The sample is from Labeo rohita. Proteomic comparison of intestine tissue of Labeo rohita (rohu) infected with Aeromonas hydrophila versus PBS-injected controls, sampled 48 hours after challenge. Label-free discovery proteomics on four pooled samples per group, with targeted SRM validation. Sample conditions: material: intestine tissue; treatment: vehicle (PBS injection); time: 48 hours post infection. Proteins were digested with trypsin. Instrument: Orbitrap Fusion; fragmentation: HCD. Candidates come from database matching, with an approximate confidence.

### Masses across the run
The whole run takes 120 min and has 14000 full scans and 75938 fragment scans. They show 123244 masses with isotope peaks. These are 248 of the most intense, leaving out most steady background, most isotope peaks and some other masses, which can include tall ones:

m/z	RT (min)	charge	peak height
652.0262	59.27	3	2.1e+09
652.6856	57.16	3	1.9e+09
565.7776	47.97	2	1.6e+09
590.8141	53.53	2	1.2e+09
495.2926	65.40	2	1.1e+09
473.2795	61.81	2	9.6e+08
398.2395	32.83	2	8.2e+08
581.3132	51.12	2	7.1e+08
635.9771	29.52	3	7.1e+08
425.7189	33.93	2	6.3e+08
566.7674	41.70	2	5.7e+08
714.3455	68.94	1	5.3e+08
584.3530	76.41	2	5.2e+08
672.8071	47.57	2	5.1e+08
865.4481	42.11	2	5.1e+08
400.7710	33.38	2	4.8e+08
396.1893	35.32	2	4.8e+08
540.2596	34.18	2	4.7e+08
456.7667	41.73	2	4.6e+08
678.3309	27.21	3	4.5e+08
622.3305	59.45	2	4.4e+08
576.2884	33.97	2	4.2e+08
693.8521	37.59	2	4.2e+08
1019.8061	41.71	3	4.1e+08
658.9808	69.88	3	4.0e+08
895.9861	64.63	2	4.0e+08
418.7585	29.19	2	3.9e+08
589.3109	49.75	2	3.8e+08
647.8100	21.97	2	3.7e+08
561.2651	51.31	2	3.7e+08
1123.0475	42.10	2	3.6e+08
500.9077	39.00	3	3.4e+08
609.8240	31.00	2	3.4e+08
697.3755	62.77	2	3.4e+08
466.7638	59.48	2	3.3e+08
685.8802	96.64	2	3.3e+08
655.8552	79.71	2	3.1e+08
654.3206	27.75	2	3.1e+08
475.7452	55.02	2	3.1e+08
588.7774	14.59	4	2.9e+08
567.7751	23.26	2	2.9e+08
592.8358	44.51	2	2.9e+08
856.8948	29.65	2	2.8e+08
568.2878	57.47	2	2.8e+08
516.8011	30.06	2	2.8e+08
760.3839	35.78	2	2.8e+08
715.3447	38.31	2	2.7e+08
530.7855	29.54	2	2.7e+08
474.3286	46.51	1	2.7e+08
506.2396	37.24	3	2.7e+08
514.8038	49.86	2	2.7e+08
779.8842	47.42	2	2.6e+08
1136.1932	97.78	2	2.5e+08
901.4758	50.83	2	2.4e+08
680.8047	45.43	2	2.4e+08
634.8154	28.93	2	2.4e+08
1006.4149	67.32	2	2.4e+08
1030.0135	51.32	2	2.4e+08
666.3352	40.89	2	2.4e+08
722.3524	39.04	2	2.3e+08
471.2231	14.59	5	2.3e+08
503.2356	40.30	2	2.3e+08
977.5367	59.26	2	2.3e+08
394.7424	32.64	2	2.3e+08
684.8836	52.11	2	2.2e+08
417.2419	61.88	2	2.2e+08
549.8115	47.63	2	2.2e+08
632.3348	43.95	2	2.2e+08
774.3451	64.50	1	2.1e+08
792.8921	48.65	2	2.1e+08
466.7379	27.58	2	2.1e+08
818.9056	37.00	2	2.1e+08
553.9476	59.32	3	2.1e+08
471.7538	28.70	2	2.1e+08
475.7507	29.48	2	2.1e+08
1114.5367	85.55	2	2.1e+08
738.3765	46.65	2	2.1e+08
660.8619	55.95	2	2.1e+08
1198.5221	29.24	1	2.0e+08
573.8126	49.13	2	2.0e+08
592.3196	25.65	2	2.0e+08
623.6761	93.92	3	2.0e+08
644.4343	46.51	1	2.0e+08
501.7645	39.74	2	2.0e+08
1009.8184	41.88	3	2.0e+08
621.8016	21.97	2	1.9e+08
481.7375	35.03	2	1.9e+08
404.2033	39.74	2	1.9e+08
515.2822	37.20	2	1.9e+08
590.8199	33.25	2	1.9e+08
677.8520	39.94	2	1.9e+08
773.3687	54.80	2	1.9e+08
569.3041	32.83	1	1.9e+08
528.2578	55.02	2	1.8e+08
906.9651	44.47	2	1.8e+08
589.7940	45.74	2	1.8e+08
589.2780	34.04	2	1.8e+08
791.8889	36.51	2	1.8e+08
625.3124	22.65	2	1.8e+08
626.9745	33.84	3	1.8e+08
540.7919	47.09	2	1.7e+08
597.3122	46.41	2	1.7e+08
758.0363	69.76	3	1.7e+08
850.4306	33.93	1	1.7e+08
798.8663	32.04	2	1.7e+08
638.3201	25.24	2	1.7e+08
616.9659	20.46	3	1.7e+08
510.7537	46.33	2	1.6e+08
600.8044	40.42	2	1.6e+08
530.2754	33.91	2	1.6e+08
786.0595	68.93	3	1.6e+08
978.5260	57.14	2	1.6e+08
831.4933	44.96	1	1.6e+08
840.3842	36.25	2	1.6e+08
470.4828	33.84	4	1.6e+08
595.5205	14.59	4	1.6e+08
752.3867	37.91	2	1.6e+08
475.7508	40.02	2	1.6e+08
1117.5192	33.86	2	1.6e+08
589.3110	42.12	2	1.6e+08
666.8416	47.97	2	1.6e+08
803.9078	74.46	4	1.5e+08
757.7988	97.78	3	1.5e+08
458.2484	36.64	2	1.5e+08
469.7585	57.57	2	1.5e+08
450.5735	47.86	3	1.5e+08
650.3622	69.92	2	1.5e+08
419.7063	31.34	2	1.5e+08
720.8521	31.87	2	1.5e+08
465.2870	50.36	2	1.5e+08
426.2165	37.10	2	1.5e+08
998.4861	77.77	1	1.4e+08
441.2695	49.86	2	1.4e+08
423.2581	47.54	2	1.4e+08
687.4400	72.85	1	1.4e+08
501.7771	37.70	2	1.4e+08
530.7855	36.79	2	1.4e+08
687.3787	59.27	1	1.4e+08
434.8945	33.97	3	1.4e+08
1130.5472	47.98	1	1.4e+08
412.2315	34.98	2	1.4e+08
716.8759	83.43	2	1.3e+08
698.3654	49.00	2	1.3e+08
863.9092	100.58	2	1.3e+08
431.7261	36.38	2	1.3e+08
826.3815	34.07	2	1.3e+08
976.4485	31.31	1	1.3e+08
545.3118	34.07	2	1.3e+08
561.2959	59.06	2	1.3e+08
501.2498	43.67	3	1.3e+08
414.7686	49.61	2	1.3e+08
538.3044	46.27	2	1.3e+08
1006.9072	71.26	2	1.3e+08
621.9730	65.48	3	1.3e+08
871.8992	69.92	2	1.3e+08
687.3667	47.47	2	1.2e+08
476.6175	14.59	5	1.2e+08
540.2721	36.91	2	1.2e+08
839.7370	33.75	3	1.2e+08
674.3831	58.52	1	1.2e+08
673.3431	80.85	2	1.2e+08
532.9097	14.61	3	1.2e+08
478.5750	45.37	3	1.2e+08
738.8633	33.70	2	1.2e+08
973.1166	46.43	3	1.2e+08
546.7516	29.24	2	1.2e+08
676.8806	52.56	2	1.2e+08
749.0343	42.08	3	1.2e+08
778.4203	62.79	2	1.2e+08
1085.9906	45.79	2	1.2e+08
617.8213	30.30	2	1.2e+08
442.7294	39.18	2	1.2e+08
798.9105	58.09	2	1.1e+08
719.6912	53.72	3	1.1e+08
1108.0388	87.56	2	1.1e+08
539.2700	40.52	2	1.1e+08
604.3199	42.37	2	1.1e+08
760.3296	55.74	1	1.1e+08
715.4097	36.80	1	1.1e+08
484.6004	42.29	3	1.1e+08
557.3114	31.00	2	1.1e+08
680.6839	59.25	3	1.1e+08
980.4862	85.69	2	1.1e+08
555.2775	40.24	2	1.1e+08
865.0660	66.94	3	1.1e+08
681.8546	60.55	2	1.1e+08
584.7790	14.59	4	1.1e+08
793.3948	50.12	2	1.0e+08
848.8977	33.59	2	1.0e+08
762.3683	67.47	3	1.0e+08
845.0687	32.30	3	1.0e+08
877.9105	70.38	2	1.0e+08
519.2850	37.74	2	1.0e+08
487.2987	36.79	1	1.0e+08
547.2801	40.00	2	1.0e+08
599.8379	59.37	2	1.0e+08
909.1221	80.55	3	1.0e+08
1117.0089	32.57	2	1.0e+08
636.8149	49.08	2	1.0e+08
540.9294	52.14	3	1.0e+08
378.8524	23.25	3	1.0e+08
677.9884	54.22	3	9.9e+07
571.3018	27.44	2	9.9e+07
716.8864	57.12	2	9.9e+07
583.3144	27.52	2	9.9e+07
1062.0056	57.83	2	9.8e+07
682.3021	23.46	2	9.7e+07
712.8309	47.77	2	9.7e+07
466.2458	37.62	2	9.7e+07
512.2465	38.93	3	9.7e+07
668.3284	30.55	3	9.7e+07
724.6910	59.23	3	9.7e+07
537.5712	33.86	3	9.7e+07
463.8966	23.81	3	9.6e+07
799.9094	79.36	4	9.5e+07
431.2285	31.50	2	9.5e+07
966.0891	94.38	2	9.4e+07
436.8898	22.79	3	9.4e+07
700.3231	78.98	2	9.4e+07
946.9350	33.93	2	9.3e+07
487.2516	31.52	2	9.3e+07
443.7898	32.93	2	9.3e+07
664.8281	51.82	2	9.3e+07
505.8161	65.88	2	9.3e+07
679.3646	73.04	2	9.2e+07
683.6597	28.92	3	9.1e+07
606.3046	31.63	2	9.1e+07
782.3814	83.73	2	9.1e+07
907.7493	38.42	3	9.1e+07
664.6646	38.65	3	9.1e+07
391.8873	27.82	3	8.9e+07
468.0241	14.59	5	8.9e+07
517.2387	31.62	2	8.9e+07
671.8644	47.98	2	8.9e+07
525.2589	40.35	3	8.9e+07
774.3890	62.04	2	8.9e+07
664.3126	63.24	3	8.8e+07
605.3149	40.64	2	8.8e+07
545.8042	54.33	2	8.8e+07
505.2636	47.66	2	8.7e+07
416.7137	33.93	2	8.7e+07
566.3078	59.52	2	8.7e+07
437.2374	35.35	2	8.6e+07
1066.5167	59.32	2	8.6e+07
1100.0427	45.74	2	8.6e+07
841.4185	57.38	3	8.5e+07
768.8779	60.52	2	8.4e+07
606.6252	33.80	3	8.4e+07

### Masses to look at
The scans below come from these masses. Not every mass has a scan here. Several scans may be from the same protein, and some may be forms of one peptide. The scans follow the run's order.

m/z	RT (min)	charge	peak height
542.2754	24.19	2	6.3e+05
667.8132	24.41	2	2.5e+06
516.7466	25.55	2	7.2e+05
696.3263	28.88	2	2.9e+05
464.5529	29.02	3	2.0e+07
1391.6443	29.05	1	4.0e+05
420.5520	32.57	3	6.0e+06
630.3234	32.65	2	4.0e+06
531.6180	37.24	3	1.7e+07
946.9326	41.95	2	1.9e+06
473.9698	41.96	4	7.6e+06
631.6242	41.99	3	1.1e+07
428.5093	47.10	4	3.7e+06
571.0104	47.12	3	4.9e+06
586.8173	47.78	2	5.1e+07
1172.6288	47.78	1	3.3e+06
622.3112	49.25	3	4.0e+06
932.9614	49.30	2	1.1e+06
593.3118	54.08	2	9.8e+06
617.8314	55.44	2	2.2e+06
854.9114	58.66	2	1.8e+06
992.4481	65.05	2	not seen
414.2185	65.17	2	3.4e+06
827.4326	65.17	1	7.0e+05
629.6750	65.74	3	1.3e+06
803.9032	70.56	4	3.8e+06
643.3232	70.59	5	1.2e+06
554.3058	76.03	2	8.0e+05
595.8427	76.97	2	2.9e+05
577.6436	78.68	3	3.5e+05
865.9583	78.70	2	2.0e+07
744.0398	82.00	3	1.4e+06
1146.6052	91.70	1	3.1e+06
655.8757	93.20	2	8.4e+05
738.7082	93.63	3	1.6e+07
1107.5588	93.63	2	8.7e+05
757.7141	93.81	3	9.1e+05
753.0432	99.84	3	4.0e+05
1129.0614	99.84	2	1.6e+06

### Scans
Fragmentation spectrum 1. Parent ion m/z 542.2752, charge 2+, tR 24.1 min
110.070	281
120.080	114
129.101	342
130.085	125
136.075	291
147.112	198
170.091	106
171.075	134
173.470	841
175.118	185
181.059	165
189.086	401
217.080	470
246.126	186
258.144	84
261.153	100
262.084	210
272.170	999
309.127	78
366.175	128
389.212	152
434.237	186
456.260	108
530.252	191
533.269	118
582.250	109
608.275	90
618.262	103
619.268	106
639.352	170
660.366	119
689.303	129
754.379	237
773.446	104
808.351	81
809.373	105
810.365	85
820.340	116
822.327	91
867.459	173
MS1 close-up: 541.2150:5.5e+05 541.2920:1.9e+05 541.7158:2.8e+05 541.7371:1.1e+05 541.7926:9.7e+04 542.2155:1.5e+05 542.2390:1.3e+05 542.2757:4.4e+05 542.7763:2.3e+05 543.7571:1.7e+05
Proposed peptide: SELDHINQK (99%)
Peak identities:
147.11,y1
389.21,y3
639.35,y5
754.38,y6
867.46,y7
434.24,y7++
217.08,b2
582.25,b5
809.37,b7
129.10,y1-H2O
130.09,y1-NH3
258.14,y2-NH3
189.09,a2
533.27,precursor-H2O++
366.18,internal-LDH
110.07,Imm-H

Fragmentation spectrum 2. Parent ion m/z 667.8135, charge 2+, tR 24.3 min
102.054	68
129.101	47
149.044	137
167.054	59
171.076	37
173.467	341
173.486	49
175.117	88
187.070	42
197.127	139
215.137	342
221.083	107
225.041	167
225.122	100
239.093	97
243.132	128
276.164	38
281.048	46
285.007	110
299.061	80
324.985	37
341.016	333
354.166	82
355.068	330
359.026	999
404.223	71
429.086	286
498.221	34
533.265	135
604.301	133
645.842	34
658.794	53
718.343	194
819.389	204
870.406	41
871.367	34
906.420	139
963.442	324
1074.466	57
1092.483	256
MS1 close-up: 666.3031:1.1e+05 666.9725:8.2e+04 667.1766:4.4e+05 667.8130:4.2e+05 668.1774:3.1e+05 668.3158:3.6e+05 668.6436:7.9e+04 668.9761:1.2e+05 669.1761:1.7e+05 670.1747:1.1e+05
Proposed peptide: ELEGSTNAEQTR (99%)
Peak identities:
175.12,y1
276.16,y2
404.22,y3
533.27,y4
604.30,y5
718.34,y6
819.39,y7
906.42,y8
963.44,y9
1092.48,y10
243.13,b2
1074.47,y10-H2O
225.12,b2-H2O
354.17,b3-H2O
498.22,b5-H2O
102.05,a1
215.14,a2

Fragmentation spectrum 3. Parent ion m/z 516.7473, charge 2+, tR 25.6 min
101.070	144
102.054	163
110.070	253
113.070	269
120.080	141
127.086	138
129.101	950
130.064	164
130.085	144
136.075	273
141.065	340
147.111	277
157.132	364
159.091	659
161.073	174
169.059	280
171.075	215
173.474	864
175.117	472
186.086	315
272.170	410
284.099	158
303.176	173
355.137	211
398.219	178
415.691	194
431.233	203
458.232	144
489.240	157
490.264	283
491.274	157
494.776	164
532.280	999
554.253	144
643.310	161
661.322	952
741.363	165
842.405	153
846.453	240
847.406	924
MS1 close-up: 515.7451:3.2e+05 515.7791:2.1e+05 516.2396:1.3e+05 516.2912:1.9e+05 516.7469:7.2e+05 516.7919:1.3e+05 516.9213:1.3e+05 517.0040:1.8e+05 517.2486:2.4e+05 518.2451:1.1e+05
Proposed peptide: ANWETQQR (99%)
Peak identities:
175.12,y1
303.18,y2
431.23,y3
532.28,y4
661.32,y5
847.41,y6
186.09,b2
643.31,y5-H2O
415.69,y6-NH3++
169.06,b2-NH3
355.14,b3-NH3
101.07,Imm-Q
102.05,Imm-E
159.09,Imm-W

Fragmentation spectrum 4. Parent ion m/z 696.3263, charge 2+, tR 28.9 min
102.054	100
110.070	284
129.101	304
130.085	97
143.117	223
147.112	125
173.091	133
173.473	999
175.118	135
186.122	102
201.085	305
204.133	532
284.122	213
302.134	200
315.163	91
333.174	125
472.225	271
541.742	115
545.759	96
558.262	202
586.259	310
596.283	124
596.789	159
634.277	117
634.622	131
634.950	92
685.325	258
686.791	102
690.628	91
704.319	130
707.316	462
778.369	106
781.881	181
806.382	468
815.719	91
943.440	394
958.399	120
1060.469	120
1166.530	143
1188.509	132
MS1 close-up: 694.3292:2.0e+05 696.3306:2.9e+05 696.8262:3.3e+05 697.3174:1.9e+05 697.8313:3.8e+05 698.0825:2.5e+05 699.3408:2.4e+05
Proposed peptide: AETFHVSGETEGK (99%)
Peak identities:
147.11,y1
204.13,y2
333.17,y3
707.32,y7
806.38,y8
943.44,y9
472.23,y9++
545.76,y10++
596.28,y11++
201.09,b2
302.13,b3
586.26,b5
685.33,b6
1188.51,b11
129.10,y1-H2O
130.09,y1-NH3
186.12,y2-H2O
315.16,y3-H2O
284.12,b3-H2O
173.09,a2
558.26,a5
102.05,Imm-E
110.07,Imm-H
596.79,y11++ isotope

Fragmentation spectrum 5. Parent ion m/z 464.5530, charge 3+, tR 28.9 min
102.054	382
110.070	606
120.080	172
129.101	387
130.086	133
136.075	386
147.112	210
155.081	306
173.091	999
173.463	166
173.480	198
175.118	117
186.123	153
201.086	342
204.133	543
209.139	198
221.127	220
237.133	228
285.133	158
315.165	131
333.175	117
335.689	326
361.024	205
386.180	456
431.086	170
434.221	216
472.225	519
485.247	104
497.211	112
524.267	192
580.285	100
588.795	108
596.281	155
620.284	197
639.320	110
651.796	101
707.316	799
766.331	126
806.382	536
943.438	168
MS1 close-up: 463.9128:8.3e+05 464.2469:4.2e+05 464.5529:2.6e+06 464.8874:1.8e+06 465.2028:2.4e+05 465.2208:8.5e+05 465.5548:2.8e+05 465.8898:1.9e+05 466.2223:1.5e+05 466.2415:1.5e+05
The same neutral mass as scan 4, in a different charge state and at about the same time. The peaks in common include that scan's y1, y2, y3, y7, y8, y9, y9++ and y11++.
Proposed peptide: AETFHVSGETEGK (99%)
Peak identities:
147.11,y1
204.13,y2
333.18,y3
434.22,y4
620.28,y6
707.32,y7
806.38,y8
943.44,y9
472.23,y9++
596.28,y11++
201.09,b2
129.10,y1-H2O
130.09,y1-NH3
186.12,y2-H2O
315.17,y3-H2O
651.80,y12-H2O++
173.09,a2
209.14,internal-HV-CO
237.13,internal-HV
285.13,internal-FH
386.18,internal-TFH
485.25,internal-TFHV
102.05,Imm-E
110.07,Imm-H
120.08,Imm-F

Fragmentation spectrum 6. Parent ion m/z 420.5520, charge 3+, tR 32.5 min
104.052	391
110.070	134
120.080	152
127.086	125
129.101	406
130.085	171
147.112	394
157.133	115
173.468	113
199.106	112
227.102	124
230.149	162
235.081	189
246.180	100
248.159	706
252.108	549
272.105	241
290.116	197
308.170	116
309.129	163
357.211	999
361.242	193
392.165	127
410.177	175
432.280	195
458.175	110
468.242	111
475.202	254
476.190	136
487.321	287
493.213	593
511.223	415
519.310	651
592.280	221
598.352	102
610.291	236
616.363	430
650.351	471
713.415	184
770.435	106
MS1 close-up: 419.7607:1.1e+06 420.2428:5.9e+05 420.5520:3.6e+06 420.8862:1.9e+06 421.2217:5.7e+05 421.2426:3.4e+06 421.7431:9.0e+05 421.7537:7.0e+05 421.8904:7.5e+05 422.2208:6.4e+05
Proposed peptide: NHGTTVMSAITK (99%)
Peak identities:
147.11,y1
248.16,y2
361.24,y3
432.28,y4
519.31,y5
650.35,y6
252.11,b2
309.13,b3
410.18,b4
511.22,b5
610.29,b6
129.10,y1-H2O
130.09,y1-NH3
230.15,y2-H2O
235.08,b2-NH3
392.17,b4-H2O
493.21,b5-H2O
592.28,b6-H2O
272.11,internal-MSA-H2O
290.12,internal-MSA
104.05,Imm-M
110.07,Imm-H

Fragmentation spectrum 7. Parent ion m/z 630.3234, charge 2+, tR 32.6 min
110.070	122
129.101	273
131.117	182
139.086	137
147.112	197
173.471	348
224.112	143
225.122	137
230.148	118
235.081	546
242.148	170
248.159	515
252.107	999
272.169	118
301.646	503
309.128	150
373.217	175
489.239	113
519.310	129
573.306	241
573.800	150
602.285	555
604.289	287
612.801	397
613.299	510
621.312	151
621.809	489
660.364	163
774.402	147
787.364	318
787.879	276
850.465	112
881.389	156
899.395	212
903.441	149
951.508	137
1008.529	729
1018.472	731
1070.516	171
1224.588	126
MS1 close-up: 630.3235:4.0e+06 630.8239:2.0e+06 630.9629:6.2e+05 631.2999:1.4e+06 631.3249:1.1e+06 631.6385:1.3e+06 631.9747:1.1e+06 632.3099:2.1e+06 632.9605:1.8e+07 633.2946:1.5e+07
The same neutral mass as scan 6, in a different charge state and at about the same time. The peaks in common include that scan's b2, b3, y1, y2 and y5.
Proposed peptide: NHGTTVMSAITK (99%)
Peak identities:
147.11,y1
248.16,y2
519.31,y5
850.47,y8
951.51,y9
1008.53,y10
252.11,b2
309.13,b3
899.40,b9
129.10,y1-H2O
230.15,y2-H2O
235.08,b2-NH3
881.39,b9-H2O
224.11,a2
621.31,precursor-H2O++
621.81,precursor-NH3++
110.07,Imm-H
Probable second peptide in the scan: LQDENSSITPR [z=2] - b2 242.15, y2 272.17, y3 373.22, y6 660.36, y7 774.40, y8 903.44, y9 1018.47

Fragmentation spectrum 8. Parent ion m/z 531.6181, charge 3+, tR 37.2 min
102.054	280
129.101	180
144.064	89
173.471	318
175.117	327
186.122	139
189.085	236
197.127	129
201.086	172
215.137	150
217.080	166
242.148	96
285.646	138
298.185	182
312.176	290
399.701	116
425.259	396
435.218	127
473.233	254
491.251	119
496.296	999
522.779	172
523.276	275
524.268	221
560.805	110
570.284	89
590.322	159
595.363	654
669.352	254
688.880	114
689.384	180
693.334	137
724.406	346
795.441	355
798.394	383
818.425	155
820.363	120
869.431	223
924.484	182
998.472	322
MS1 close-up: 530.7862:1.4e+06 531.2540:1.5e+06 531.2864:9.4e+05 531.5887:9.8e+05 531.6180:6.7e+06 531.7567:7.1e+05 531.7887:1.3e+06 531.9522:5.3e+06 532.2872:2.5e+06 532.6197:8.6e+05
Proposed peptide: DTGKAPVEAEVAIHR (99%)
Peak identities:
175.12,y1
312.18,y2
425.26,y3
496.30,y4
595.36,y5
298.19,y5++
724.41,y6
795.44,y7
924.48,y8
560.81,y10++
688.88,y13++
217.08,b2
473.23,b5
570.28,b6
285.65,b6++
669.35,b7
798.39,b8
399.70,b8++
869.43,b9
435.22,b9++
998.47,b10
189.09,a2
186.12,internal-GK
197.13,internal-PV
201.09,internal-EA
102.05,Imm-E
689.38,y13++ isotope

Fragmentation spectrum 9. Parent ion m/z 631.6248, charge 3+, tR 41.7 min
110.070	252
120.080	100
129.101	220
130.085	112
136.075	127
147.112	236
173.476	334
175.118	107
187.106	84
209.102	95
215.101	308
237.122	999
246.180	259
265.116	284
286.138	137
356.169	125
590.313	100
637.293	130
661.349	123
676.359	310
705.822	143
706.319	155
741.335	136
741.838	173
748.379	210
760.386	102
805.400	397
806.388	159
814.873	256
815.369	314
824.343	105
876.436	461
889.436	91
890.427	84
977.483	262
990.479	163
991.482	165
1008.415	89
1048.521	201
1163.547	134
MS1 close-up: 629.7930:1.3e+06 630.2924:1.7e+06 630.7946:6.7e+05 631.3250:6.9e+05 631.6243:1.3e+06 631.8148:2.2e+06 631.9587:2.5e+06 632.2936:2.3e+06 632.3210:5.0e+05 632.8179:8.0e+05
Proposed peptide: TYFAHWSDHSAGSAEVK (99%)
Peak identities:
147.11,y1
246.18,y2
590.31,y6
661.35,y7
748.38,y8
637.29,y12++
705.82,y13++
741.34,y14++
814.87,y15++
265.12,b2
1008.42,b8
824.34,b15++
129.10,y1-H2O
130.09,y1-NH3
237.12,a2
209.10,internal-AH
356.17,internal-FAH
110.07,Imm-H
120.08,Imm-F
136.08,Imm-Y
706.32,y13++ isotope
741.84,y14++ isotope
815.37,y15++ isotope
Probable second peptide in the scan: VDATAESELATR [z=2] - y1 175.12, b2 215.10, b3 286.14, y6 676.36, y7 805.40, y8 876.44, y9 977.48, y10 1048.52, y11 1163.55

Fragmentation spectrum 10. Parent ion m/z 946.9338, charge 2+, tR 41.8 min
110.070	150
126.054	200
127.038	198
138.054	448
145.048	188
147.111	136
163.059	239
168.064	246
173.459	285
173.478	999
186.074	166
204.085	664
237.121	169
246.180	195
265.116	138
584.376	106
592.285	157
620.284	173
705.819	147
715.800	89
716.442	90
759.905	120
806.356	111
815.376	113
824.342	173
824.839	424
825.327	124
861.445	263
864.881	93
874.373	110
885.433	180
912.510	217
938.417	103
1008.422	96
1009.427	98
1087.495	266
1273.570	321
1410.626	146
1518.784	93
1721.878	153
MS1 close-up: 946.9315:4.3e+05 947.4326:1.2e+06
Same neutral mass as scan 9, in a different charge state and at about the same time. Recurring here: scan 9's b2, b8, b15++, y1, y2 and y13++.
Proposed peptide: TYFAHWSDHSAGSAEVK (90%)
Peak identities:
147.11,y1
246.18,y2
885.43,y9
1087.50,y11
1273.57,y12
1410.63,y13
705.82,y13++
265.12,b2
620.28,b5
806.36,b6
1008.42,b8
824.34,b15++
237.12,a2
592.29,a5
938.42,precursor-NH3++
110.07,Imm-H
1009.43,b8 isotope

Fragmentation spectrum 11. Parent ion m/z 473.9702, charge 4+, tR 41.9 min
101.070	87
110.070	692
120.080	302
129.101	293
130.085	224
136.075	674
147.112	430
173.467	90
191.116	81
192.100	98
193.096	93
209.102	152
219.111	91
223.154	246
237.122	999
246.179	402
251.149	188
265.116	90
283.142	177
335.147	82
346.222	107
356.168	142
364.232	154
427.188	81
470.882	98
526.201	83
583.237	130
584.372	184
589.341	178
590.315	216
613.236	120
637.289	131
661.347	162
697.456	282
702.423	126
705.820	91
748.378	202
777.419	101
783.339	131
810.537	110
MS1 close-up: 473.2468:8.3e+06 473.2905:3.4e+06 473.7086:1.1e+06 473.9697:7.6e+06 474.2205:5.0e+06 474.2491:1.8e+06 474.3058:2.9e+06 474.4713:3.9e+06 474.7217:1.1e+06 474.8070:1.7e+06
Same neutral mass as scan 9, at another charge and at about the same time. The peaks in common include that scan's b2, y1, y2, y6, y7, y8, y12++ and y13++.
Proposed peptide: TYFAHWSDHSAGSAEVK (99%)
Peak identities:
147.11,y1
246.18,y2
590.32,y6
661.35,y7
748.38,y8
637.29,y12++
705.82,y13++
470.88,y13+++
265.12,b2
129.10,y1-H2O
130.09,y1-NH3
237.12,a2
191.12,internal-FA-CO
209.10,internal-AH
219.11,internal-FA
356.17,internal-FAH
526.20,internal-HWSD
110.07,Imm-H
120.08,Imm-F
136.08,Imm-Y
Probable second peptide in the scan: HIIPQIVK [z=2] - b2 251.15, b3 364.23, y5 584.37, b5 589.34, y6 697.46, b6 702.42, y7 810.54

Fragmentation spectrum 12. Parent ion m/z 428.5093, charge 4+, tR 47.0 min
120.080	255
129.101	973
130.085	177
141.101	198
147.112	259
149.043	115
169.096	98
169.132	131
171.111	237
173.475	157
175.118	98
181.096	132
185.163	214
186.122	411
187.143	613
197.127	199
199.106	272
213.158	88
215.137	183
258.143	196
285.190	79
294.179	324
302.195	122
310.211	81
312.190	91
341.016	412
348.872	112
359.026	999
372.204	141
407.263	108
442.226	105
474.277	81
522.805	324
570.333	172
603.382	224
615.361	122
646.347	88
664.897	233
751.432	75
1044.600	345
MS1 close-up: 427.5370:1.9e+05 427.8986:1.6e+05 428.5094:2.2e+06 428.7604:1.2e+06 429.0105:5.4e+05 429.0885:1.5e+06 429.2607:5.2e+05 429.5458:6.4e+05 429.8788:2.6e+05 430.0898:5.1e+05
Proposed peptide: APTIVGKPTDKPVLFK (99%)
Peak identities:
147.11,y1
294.18,y2
407.26,y3
603.38,y5
302.20,y5++
474.28,y8++
1044.60,y9
522.81,y9++
348.87,y9+++
615.36,y11++
664.90,y12++
169.10,b2
129.10,y1-H2O
130.09,y1-NH3
141.10,a2
285.19,internal-VGK
310.21,internal-PVL
312.19,internal-PTI
442.23,internal-KPTD
120.08,Imm-F

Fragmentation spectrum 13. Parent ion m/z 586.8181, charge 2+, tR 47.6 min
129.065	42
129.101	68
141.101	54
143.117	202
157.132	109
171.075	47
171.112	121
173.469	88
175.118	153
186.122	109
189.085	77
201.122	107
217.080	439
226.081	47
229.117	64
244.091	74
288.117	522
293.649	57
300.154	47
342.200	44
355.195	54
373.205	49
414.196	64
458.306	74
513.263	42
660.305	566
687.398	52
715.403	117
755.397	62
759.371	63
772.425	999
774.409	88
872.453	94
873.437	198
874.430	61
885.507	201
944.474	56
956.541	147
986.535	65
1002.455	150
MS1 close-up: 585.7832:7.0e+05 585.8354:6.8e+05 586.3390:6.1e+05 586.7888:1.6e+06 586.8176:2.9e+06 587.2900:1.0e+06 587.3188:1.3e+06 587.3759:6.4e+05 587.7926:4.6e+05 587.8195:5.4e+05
Proposed peptide: TDAIGQEALVR (99%)
Peak identities:
175.12,y1
458.31,y4
715.40,y6
772.43,y7
885.51,y8
956.54,y9
217.08,b2
288.12,b3
755.40,y7-NH3
189.09,a2
Probable second peptide in the scan: AVENVPSWDR [z=2] - b2 171.11, b3 300.15, b4 414.20, b5 513.26, y5 660.31, y6 759.37, y8 1002.46

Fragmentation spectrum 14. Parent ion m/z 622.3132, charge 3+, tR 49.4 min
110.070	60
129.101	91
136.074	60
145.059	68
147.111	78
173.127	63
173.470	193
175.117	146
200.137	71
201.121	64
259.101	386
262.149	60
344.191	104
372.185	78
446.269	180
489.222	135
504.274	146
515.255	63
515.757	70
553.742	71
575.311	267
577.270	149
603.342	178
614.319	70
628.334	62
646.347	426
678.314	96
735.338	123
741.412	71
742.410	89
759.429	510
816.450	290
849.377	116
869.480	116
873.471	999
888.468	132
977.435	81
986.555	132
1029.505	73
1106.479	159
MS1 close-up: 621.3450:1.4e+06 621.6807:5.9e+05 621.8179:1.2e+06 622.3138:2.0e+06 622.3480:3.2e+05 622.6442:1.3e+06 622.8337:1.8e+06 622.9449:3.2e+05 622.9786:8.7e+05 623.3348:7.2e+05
Proposed peptide: RYEQTGNQELAEALSR (99%)
Peak identities:
175.12,y1
262.15,y2
446.27,y4
575.31,y5
646.35,y6
759.43,y7
888.47,y8
577.27,b4
678.31,b5
735.34,b6
849.38,b7
977.44,b8
489.22,b8++
1106.48,b9
553.74,b9++
628.33,y6-H2O
742.41,y7-NH3
173.13,internal-LS-CO
201.12,internal-LS
136.07,Imm-Y
Probable second peptide in the scan: SGNLGGGVVSIER [z=2] - b2 145.06, b3 259.10, b4 372.19, y4 504.27, y5 603.34, y8 816.45, y9 873.47, y10 986.56

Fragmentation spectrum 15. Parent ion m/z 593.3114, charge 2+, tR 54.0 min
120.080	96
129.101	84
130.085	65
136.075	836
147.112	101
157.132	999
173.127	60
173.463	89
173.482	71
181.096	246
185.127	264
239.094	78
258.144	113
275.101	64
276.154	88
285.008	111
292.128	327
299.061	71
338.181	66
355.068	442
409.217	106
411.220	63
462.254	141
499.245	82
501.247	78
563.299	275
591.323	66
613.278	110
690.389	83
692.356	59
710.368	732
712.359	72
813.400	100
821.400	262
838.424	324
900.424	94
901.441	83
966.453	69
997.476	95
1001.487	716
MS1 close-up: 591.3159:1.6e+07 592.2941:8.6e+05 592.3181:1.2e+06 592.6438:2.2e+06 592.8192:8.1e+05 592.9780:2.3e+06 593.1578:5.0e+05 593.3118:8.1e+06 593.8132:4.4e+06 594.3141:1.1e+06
Proposed peptide: AIYQFTSVEK (99%)
Peak identities:
147.11,y1
276.15,y2
462.25,y4
563.30,y5
710.37,y6
838.42,y7
1001.49,y8
501.25,y8++
185.13,b2
129.10,y1-H2O
130.09,y1-NH3
258.14,y2-H2O
692.36,y6-H2O
821.40,y7-NH3
157.13,a2
292.13,internal-YQ
120.08,Imm-F
136.08,Imm-Y

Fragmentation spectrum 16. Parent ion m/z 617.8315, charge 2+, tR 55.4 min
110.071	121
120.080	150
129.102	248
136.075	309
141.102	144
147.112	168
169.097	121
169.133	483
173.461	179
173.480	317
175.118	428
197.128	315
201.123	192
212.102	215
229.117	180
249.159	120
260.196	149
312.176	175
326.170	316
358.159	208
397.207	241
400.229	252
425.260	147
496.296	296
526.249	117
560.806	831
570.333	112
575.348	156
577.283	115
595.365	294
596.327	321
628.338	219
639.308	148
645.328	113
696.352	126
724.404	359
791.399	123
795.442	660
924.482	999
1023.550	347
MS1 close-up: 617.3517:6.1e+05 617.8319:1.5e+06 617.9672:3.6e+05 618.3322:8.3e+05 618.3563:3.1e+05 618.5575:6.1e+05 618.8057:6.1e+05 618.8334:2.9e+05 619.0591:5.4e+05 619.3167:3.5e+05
Relative to scan 8, this peptide measures about 358.18 Da lighter. Shared peaks include that scan's y2, y3, y4, y5, y6, y7, y8 and y10++. Shifted by that mass: that scan's b6 to 212.10 (b2 here).
Proposed peptide: [Carbamyl]-APVEAEVAIHR (85%)
Peak identities:
175.12,y1
312.18,y2
425.26,y3
496.30,y4
595.37,y5
724.40,y6
795.44,y7
924.48,y8
1023.55,y9
560.81,y10++
212.10,b2
169.13,internal-PV-CO
197.13,internal-PV
201.12,internal-VE-CO
229.12,internal-VE
326.17,internal-PVE
397.21,internal-PVEA
526.25,internal-PVEAE
110.07,Imm-H

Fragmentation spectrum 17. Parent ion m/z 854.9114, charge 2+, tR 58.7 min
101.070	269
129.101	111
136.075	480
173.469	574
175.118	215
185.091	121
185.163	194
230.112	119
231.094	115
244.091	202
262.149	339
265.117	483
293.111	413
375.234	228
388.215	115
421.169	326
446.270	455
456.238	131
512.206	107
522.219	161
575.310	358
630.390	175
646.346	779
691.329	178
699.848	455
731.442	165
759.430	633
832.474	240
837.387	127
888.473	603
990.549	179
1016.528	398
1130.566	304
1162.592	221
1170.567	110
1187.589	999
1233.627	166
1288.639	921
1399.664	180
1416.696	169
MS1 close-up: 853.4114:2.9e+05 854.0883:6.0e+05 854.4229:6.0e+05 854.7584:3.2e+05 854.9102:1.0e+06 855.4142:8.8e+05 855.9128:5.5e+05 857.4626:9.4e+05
Compared with scan 14, this peptide measures about 156.11 Da lighter. Recurring here: that scan's y1, y2, y4, y5, y6, y7 and y8. Shifted by that mass: that scan's b4 to 421.17 (b3 here).
Proposed peptide: YEQTGNQELAEALSR (99%)
Peak identities:
175.12,y1
262.15,y2
375.23,y3
446.27,y4
575.31,y5
646.35,y6
759.43,y7
888.47,y8
1016.53,y9
1130.57,y10
1187.59,y11
1288.64,y12
1416.70,y13
293.11,b2
421.17,b3
522.22,b4
1170.57,y11-NH3
1399.66,y13-NH3
699.85,y13-H2O++
265.12,a2
230.11,internal-QT
101.07,Imm-Q
136.08,Imm-Y

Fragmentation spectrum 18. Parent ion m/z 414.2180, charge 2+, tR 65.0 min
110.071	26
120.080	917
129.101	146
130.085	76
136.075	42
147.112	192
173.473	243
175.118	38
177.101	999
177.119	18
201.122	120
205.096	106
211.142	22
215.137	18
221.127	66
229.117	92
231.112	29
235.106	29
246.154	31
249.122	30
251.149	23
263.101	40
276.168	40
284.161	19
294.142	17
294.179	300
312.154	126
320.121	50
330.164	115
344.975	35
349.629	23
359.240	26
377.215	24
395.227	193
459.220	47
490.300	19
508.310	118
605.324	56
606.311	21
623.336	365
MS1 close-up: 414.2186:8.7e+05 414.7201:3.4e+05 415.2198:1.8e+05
Proposed peptide: GFDLTFK (99%)
Peak identities:
147.11,y1
294.18,y2
395.23,y3
508.31,y4
623.34,y5
205.10,b2
320.12,b3
129.10,y1-H2O
130.09,y1-NH3
276.17,y2-H2O
377.22,y3-H2O
490.30,y4-H2O
605.32,y5-H2O
606.31,y5-NH3
177.10,a2
201.12,internal-DL-CO
215.14,internal-LT
221.13,internal-TF-CO
229.12,internal-DL
231.11,internal-TF-H2O
235.11,internal-FD-CO
249.12,internal-TF
263.10,internal-FD
312.15,internal-DLT-H2O
330.16,internal-DLT
120.08,Imm-F

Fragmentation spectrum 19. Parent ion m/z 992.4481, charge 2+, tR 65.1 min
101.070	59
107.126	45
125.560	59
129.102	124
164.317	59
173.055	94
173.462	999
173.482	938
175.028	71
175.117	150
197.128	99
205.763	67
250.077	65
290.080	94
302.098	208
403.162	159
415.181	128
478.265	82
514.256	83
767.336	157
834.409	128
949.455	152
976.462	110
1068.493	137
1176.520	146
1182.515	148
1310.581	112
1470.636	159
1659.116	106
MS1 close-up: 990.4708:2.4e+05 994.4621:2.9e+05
Proposed peptide: GDEIVC[Carbamidomethyl]QNTSLC[Carbamidomethyl]ESPFK (99%)
Peak identities:
478.27,y4
767.34,y6
1068.49,y9
1310.58,y11
1470.64,y12
173.06,b2
302.10,b3
415.18,b4
514.26,b5
129.10,y1-H2O
949.46,y8-H2O
403.16,internal-LC[Carbamidomethyl]E
101.07,Imm-Q

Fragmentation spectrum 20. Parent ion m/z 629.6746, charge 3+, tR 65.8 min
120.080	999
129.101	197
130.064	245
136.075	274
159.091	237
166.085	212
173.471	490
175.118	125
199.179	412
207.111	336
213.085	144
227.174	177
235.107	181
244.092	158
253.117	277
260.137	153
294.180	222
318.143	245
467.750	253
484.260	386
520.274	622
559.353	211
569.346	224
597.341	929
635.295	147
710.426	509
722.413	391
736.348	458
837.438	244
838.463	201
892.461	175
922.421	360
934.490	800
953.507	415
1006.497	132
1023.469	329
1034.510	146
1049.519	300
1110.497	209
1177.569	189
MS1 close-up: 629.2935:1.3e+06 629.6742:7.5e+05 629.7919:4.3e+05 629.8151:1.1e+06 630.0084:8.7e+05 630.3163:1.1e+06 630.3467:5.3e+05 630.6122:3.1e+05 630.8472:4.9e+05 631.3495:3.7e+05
Proposed peptide: RNVNLLQDPDYALTVR (99%)
Peak identities:
175.12,y1
559.35,y5
722.41,y6
837.44,y7
934.49,y8
467.75,y8++
1049.52,y9
1177.57,y10
484.26,b4
597.34,b5
710.43,b6
953.51,b8
569.35,a5
136.08,Imm-Y
Probable second peptide in the scan: FSTWTDPEFK [z=2] - b2 235.11, y2 294.18, y4 520.27, y5 635.30, y6 736.35, y7 922.42, y8 1023.47, y9 1110.50

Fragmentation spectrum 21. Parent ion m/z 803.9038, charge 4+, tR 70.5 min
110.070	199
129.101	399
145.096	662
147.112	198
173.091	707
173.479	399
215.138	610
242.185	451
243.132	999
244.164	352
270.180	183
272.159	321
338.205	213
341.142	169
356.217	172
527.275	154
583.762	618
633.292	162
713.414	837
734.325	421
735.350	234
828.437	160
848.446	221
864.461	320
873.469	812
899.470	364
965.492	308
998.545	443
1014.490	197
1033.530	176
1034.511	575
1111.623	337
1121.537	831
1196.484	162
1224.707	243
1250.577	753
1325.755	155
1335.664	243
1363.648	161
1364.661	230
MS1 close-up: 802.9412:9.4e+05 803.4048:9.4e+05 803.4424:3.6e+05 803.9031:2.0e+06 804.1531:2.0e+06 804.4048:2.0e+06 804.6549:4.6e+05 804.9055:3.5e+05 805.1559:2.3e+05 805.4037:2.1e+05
Proposed peptide: TAVIDHHNYDVSDPGEHTLIVADPENLLK (99%)
Peak identities:
147.11,y1
244.16,y4++
713.41,y6
828.44,y7
899.47,y8
998.55,y9
1111.62,y10
1224.71,y11
1325.76,y12
873.47,y16++
173.09,b2
272.16,b3
583.76,b10++
633.29,b11++
734.33,b13++
1250.58,b23++
1363.65,b25++
129.10,y1-H2O
242.19,y2-H2O
864.46,y16-H2O++
965.49,y18-H2O++
145.10,a2
215.14,internal-TL
341.14,internal-PEN
110.07,Imm-H
Probable second peptide in the scan: ELIESGELENTFPK [z=2] - b2 243.13, b3 356.22, y7 848.45, y9 1034.51, y10 1121.54

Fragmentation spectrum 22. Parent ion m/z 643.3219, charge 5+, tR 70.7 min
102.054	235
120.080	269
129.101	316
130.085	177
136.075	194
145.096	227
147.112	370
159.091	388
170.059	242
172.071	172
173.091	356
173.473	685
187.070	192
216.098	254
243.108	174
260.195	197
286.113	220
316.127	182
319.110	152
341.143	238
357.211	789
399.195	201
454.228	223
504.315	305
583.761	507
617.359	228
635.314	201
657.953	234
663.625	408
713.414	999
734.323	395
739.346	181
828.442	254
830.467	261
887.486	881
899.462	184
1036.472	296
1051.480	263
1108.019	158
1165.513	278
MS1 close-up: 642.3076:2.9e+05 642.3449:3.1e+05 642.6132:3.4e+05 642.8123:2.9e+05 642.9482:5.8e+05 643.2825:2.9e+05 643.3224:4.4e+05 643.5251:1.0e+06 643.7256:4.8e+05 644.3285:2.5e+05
Same neutral mass as scan 21, in a different charge state and at about the same time. Recurring here: scan 21's b2, b10++, b13++, y1, y6 and y7.
Proposed peptide: TAVIDHHNYDVSDPGEHTLIVADPENLLK (90%)
Peak identities:
147.11,y1
260.20,y2
713.41,y6
357.21,y6++
828.44,y7
173.09,b2
1051.48,b9
583.76,b10++
734.32,b13++
663.63,b18+++
1108.02,b20++
129.10,y1-H2O
130.09,y1-NH3
145.10,a2
187.07,internal-GE
341.14,internal-PEN
454.23,internal-PENL
635.31,internal-PGEHTL
102.05,Imm-E
136.08,Imm-Y

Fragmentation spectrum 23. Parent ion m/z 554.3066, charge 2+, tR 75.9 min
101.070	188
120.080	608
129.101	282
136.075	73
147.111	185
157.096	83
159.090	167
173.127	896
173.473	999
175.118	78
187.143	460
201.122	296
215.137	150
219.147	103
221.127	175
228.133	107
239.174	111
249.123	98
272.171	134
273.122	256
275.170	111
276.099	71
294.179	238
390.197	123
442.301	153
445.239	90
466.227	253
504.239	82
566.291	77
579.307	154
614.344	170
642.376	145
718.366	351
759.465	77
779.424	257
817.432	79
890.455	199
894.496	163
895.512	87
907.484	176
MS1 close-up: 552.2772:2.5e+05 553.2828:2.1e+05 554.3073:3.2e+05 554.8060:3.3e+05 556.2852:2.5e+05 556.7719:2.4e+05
Proposed peptide: SIQSLIGDFK (99%)
Peak identities:
147.11,y1
294.18,y2
466.23,y4
579.31,y5
779.42,y7
907.48,y8
201.12,b2
642.38,b6
129.10,y1-H2O
890.46,y8-NH3
445.24,y8-H2O++
173.13,a2
101.07,Imm-Q
120.08,Imm-F

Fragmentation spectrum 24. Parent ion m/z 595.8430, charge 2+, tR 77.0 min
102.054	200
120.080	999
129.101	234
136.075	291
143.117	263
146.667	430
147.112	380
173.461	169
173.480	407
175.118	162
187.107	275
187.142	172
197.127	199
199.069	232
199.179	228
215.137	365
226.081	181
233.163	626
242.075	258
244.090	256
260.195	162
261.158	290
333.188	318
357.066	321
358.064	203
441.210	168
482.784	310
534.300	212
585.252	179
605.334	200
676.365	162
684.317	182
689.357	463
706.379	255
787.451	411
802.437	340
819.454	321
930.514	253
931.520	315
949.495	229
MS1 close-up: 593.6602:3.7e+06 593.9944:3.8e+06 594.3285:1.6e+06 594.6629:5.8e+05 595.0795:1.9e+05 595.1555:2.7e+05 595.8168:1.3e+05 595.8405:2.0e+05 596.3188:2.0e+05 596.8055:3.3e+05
Proposed peptide: unassigned

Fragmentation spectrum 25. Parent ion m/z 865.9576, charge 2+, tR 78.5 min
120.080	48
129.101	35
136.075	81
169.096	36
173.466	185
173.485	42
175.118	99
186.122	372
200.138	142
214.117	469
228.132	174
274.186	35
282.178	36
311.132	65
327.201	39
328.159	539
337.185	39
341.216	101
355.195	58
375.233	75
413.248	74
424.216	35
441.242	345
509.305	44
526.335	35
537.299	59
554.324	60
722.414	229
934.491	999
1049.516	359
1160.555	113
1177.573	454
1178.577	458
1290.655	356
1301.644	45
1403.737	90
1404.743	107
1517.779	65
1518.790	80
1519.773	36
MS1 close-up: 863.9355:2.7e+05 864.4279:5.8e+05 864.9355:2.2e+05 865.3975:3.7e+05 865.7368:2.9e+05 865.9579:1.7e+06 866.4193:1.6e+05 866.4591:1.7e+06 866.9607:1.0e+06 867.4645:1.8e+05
Compared with scan 20, this peptide measures about 156.10 Da lighter. Shared peaks include scan 20's y1, y6, y8, y9 and y10. Moved by the same mass: that scan's b4 to 328.16 (b3 here), b5 to 441.24 (b4 here), b6 to 554.32 (b5 here).
Proposed peptide: NVNLLQDPDYALTVR (99%)
Peak identities:
175.12,y1
274.19,y2
375.23,y3
722.41,y6
934.49,y8
1049.52,y9
1177.57,y10
1290.66,y11
1403.74,y12
1517.78,y13
214.12,b2
328.16,b3
441.24,b4
554.32,b5
1160.56,y10-NH3
311.13,b3-NH3
424.22,b4-NH3
537.30,b5-NH3
186.12,a2
413.25,a4
200.14,internal-NL-CO
228.13,internal-NL
327.20,internal-VNL
341.22,internal-NLL
136.08,Imm-Y
1178.58,y10 isotope
1404.74,y12 isotope
1518.79,y13 isotope

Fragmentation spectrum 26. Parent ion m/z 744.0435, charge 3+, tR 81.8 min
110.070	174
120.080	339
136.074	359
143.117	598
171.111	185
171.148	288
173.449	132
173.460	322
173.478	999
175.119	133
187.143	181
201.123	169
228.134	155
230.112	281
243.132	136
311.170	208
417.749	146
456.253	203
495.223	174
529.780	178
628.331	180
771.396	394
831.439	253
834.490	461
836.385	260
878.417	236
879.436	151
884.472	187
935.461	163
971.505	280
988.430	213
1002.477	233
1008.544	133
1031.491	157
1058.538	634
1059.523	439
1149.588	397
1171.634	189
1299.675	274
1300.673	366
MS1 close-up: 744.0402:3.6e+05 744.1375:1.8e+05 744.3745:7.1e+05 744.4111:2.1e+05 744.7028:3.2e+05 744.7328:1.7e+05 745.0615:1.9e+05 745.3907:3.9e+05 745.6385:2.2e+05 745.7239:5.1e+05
Proposed peptide: AVGNM[Oxidation]DDLVGALSSLSDLHATK (90%)
Peak identities:
456.25,y4
771.40,y7
884.47,y8
971.51,y9
1058.54,y10
529.78,y10++
1171.63,y11
1299.68,y13
171.11,b2
228.13,b3
988.43,b10
143.12,a2
110.07,Imm-H
1300.67,y13 isotope

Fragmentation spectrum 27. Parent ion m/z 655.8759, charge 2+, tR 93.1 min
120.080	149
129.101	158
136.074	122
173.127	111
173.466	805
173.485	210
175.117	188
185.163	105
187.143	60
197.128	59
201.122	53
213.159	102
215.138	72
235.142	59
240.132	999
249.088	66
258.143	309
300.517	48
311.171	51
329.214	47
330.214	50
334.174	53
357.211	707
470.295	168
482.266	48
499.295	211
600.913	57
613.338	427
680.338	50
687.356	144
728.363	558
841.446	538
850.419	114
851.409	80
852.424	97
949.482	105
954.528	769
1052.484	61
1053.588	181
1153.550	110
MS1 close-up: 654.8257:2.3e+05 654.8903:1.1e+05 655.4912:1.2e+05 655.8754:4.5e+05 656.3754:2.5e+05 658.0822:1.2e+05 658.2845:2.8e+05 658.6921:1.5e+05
Proposed peptide: [Carbamyl]-TLVLLDNPNIR (90%)
Peak identities:
175.12,y1
499.30,y4
613.34,y5
728.36,y6
841.45,y7
954.53,y8
1053.59,y9
258.14,b2
357.21,b3
470.30,b4
482.27,y4-NH3
240.13,b2-H2O
329.21,a3
185.16,internal-LV-CO
213.16,internal-LV

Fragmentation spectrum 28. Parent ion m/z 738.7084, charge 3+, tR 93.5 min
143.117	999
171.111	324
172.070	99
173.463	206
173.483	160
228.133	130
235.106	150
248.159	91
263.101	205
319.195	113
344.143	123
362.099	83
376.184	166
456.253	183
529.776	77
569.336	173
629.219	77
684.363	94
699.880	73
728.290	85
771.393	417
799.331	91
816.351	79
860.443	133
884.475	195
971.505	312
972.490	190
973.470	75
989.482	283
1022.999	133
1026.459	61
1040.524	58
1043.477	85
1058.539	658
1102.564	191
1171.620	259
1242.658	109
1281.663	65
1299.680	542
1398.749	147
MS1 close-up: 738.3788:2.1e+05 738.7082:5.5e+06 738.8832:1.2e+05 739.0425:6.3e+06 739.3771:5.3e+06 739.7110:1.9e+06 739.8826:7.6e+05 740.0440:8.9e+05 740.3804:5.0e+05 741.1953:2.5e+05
Against scan 26, the neutral mass is about 16.01 Da lighter. The peaks in common include that scan's y4, y7, y8, y9, y10, y10++, y11 and y13.
Proposed peptide: AVGNMDDLVGALSSLSDLHATK (99%)
Peak identities:
248.16,y2
319.20,y3
456.25,y4
569.34,y5
684.36,y6
771.39,y7
884.48,y8
971.51,y9
1058.54,y10
529.78,y10++
1171.62,y11
1242.66,y12
1299.68,y13
1398.75,y14
699.88,y14++
171.11,b2
228.13,b3
816.35,b8
1043.48,b11
1040.52,y10-H2O
1281.66,y13-H2O
143.12,a2
172.07,internal-GN
344.14,internal-DDL
362.10,internal-MDD
Probable second peptide in the scan: DFLLEDTVEQLR [z=2] - b2 263.10, b3 376.18, y7 860.44, y8 989.48, y9 1102.56

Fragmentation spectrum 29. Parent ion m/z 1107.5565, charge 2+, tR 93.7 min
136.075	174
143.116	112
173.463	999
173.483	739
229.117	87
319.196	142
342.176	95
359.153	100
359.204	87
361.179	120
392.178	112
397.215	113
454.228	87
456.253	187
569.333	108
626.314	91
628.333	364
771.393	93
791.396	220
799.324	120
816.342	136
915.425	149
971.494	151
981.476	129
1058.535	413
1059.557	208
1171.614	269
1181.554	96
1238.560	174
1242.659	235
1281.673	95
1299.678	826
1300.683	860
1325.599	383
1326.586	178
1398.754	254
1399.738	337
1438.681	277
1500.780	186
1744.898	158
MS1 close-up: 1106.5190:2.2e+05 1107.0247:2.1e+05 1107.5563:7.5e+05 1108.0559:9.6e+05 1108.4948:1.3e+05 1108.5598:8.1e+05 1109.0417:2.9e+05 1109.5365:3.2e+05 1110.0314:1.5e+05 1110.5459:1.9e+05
The same neutral mass as scan 28, at another charge and at about the same time. Shared peaks include scan 28's y5, y7, y9, y10, y11, y12, y13 and y14.
Proposed peptide: AVGNMDDLVGALSSLSDLHATK (90%)
Peak identities:
319.20,y3
456.25,y4
569.33,y5
771.39,y7
971.49,y9
1058.54,y10
1171.61,y11
1242.66,y12
1299.68,y13
1398.75,y14
342.18,b4
816.34,b8
915.43,b9
1281.67,y13-H2O
799.32,b8-NH3
143.12,a2
1300.68,y13 isotope
Probable second peptide in the scan: DLYANTVLSGGTTMYPGIADR [z=2] - b2 229.12, y3 361.18, b3 392.18, y6 628.33, y7 791.40, y11 1181.55, y13 1325.60, y14 1438.68

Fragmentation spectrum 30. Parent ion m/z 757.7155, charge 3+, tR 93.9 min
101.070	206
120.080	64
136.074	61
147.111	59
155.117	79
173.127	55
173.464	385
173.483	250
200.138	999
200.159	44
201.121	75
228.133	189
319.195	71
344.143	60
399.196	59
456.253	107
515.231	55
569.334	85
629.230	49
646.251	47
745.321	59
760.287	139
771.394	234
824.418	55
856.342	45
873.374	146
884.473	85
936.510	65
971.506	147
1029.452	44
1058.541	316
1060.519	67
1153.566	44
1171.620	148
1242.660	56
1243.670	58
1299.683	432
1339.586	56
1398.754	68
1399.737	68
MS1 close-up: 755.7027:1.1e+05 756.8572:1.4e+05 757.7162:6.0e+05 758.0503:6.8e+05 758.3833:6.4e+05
Relative to scan 28, this peptide measures about 57.02 Da heavier. Recurring here: that scan's y7, y8, y9, y10, y11, y12, y13 and y14. Shifted by that mass: scan 28's b2 to 228.13, b8 to 873.37.
Proposed peptide: [Carbamidomethyl]-AVGNMDDLVGALSSLSDLHATK (75%)
Peak identities:
147.11,y1
319.20,y3
456.25,y4
569.33,y5
771.39,y7
884.47,y8
971.51,y9
1058.54,y10
1171.62,y11
1242.66,y12
1299.68,y13
1398.75,y14
228.13,b2
399.20,b4
760.29,b7
873.37,b8
1029.45,b10
856.34,b8-NH3
101.07,a1
200.14,a2
173.13,internal-LS-CO
201.12,internal-LS
344.14,internal-DDL
1243.67,y12 isotope

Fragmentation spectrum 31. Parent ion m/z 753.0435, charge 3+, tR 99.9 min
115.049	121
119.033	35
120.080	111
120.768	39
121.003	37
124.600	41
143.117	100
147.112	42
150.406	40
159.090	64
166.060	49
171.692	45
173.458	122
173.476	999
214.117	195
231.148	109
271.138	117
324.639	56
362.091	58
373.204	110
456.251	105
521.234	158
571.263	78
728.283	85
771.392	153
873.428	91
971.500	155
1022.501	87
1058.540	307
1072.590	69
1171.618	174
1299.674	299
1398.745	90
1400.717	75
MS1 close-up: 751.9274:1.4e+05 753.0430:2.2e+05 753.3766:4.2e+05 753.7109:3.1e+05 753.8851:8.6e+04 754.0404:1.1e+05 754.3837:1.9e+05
Relative to scan 28, the neutral mass is about 43.01 Da heavier. Recurring here: that scan's y4, y7, y9, y10, y11, y13 and y14. Shifted by that mass: that scan's b2 to 214.12, b3 to 271.14.
Proposed peptide: [Carbamyl]-AVGNMDDLVGALSSLSDLHATK (85%)
Peak identities:
147.11,y1
456.25,y4
771.39,y7
971.50,y9
1058.54,y10
1171.62,y11
1299.67,y13
1398.75,y14
1022.50,y20++
115.05,b1
214.12,b2
271.14,b3

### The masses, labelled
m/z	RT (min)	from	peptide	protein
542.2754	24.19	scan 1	SELDHINQK	Desmoplakin-like protein (A0A498M4C7)
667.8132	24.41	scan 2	ELEGSTNAEQTR	Desmoplakin-like protein (A0A498M4C7)
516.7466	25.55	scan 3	ANWETQQR	Septin (A0A498MM09)
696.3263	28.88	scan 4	AETFHVSGETEGK	Cadherin-17 (A0ABQ8LZ38)
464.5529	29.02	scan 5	AETFHVSGETEGK	Cadherin-17 (A0ABQ8LZ38)
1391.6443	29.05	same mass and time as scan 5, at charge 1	AETFHVSGETEGK	Cadherin-17 (A0ABQ8LZ38)
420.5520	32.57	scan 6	NHGTTVMSAITK	Hemoglobin subunit alpha-like protein (A0A498NG19) (or a close relative)
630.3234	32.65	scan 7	NHGTTVMSAITK	Hemoglobin subunit alpha-like protein (A0A498NG19) (or a close relative)
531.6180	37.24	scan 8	DTGKAPVEAEVAIHR	Small ribosomal subunit protein uS10 (A0ABQ8MHC4)
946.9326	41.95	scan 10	TYFAHWSDHSAGSAEVK	Hemoglobin subunit alpha-like protein (A0A498NG19) (or a close relative)
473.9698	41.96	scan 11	TYFAHWSDHSAGSAEVK	Hemoglobin subunit alpha-like protein (A0A498NG19) (or a close relative)
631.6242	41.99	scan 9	TYFAHWSDHSAGSAEVK	Hemoglobin subunit alpha-like protein (A0A498NG19) (or a close relative)
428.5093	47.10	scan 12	APTIVGKPTDKPVLFK	Pleckstrin homology domain-containing family M member 2 (A0A498MXX3)
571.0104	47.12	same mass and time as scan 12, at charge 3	APTIVGKPTDKPVLFK	Pleckstrin homology domain-containing family M member 2 (A0A498MXX3)
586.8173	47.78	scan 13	TDAIGQEALVR	Hemoglobin subunit alpha-like protein (A0A498NG19) (or a close relative)
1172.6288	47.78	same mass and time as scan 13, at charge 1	TDAIGQEALVR	Hemoglobin subunit alpha-like protein (A0A498NG19) (or a close relative)
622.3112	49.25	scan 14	RYEQTGNQELAEALSR	Pleckstrin homology domain-containing family M member 2 (A0A498MXX3)
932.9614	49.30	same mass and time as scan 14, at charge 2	RYEQTGNQELAEALSR	Pleckstrin homology domain-containing family M member 2 (A0A498MXX3)
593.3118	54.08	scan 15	AIYQFTSVEK	Cadherin-17 (A0ABQ8LZ38)
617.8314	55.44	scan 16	[Carbamyl]-APVEAEVAIHR	Small ribosomal subunit protein uS10 (A0ABQ8MHC4)
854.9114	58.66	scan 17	YEQTGNQELAEALSR	Pleckstrin homology domain-containing family M member 2 (A0A498MXX3)
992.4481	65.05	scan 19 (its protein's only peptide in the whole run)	GDEIVC[Carbamidomethyl]QNTSLC[Carbamidomethyl]ESPFK	inorganic diphosphatase (A0A498NX57) (rests on one peptide)
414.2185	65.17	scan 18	GFDLTFK	Pleckstrin homology domain-containing family M member 2 (A0A498MXX3)
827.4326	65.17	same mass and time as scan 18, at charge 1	GFDLTFK	Pleckstrin homology domain-containing family M member 2 (A0A498MXX3)
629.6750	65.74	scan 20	RNVNLLQDPDYALTVR	Cadherin-17 (A0ABQ8LZ38)
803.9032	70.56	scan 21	TAVIDHHNYDVSDPGEHTLIVADPENLLK	Pleckstrin homology domain-containing family M member 2 (A0A498MXX3)
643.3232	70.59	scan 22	TAVIDHHNYDVSDPGEHTLIVADPENLLK	Pleckstrin homology domain-containing family M member 2 (A0A498MXX3)
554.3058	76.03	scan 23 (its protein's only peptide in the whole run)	SIQSLIGDFK	Syntaxin-binding 2-like protein (A0A498LF85) (rests on one peptide)
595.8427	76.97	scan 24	unlabelled	-
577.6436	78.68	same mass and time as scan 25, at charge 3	NVNLLQDPDYALTVR	Cadherin-17 (A0ABQ8LZ38)
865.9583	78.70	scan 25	NVNLLQDPDYALTVR	Cadherin-17 (A0ABQ8LZ38)
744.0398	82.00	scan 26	AVGNM[Oxidation]DDLVGALSSLSDLHATK	Hemoglobin subunit alpha-like protein (A0A498NG19) (or a close relative)
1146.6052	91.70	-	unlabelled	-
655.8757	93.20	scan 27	[Carbamyl]-TLVLLDNPNIR	Pleckstrin homology domain-containing family M member 2 (A0A498MXX3)
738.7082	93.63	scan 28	AVGNMDDLVGALSSLSDLHATK	Hemoglobin subunit alpha-like protein (A0A498NG19) (or a close relative)
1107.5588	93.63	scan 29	AVGNMDDLVGALSSLSDLHATK	Hemoglobin subunit alpha-like protein (A0A498NG19) (or a close relative)
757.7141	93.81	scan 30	[Carbamidomethyl]-AVGNMDDLVGALSSLSDLHATK (uncertain)	Hemoglobin subunit alpha-like protein (A0A498NG19) (or a close relative), if the peptide is right
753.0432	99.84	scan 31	[Carbamyl]-AVGNMDDLVGALSSLSDLHATK	Hemoglobin subunit alpha-like protein (A0A498NG19) (or a close relative)
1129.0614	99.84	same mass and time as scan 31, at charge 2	[Carbamyl]-AVGNMDDLVGALSSLSDLHATK	Hemoglobin subunit alpha-like protein (A0A498NG19) (or a close relative)

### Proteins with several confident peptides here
- Scans 1 and 2: 2 peptides of Desmoplakin-like protein (ROHU_028774, A0A498M4C7). These scans cover residues 161-172 and 176-184 of its 225 residues.
- Scans 4, 5, 15, 20 and 25: 4 peptides of Cadherin-17 (H4Q32_017559, A0ABQ8LZ38). These scans cover residues 44-66 and 247-262 of its 854 residues.
- Scans 6, 7, 9, 10, 11, 13, 26, 28, 29 and 31: 4 peptides of Hemoglobin subunit alpha-like protein (ROHU_017593, A0A498NG19). These scans cover residues 22-32 and 42-92 of its 143 residues. Scan 30 may belong here too.
- Scans 8 and 16: 2 peptides of Small ribosomal subunit protein uS10 (H4Q32_001103, A0ABQ8MHC4). These scans cover residues 9-23 of its 123 residues.
- Scans 12, 14, 17, 18, 21, 22 and 27: 6 peptides of Pleckstrin homology domain-containing family M member 2 (ROHU_020332, A0A498MXX3). These scans cover residues 32-42, 56-62, 139-183 and 267-282 of its 2205 residues.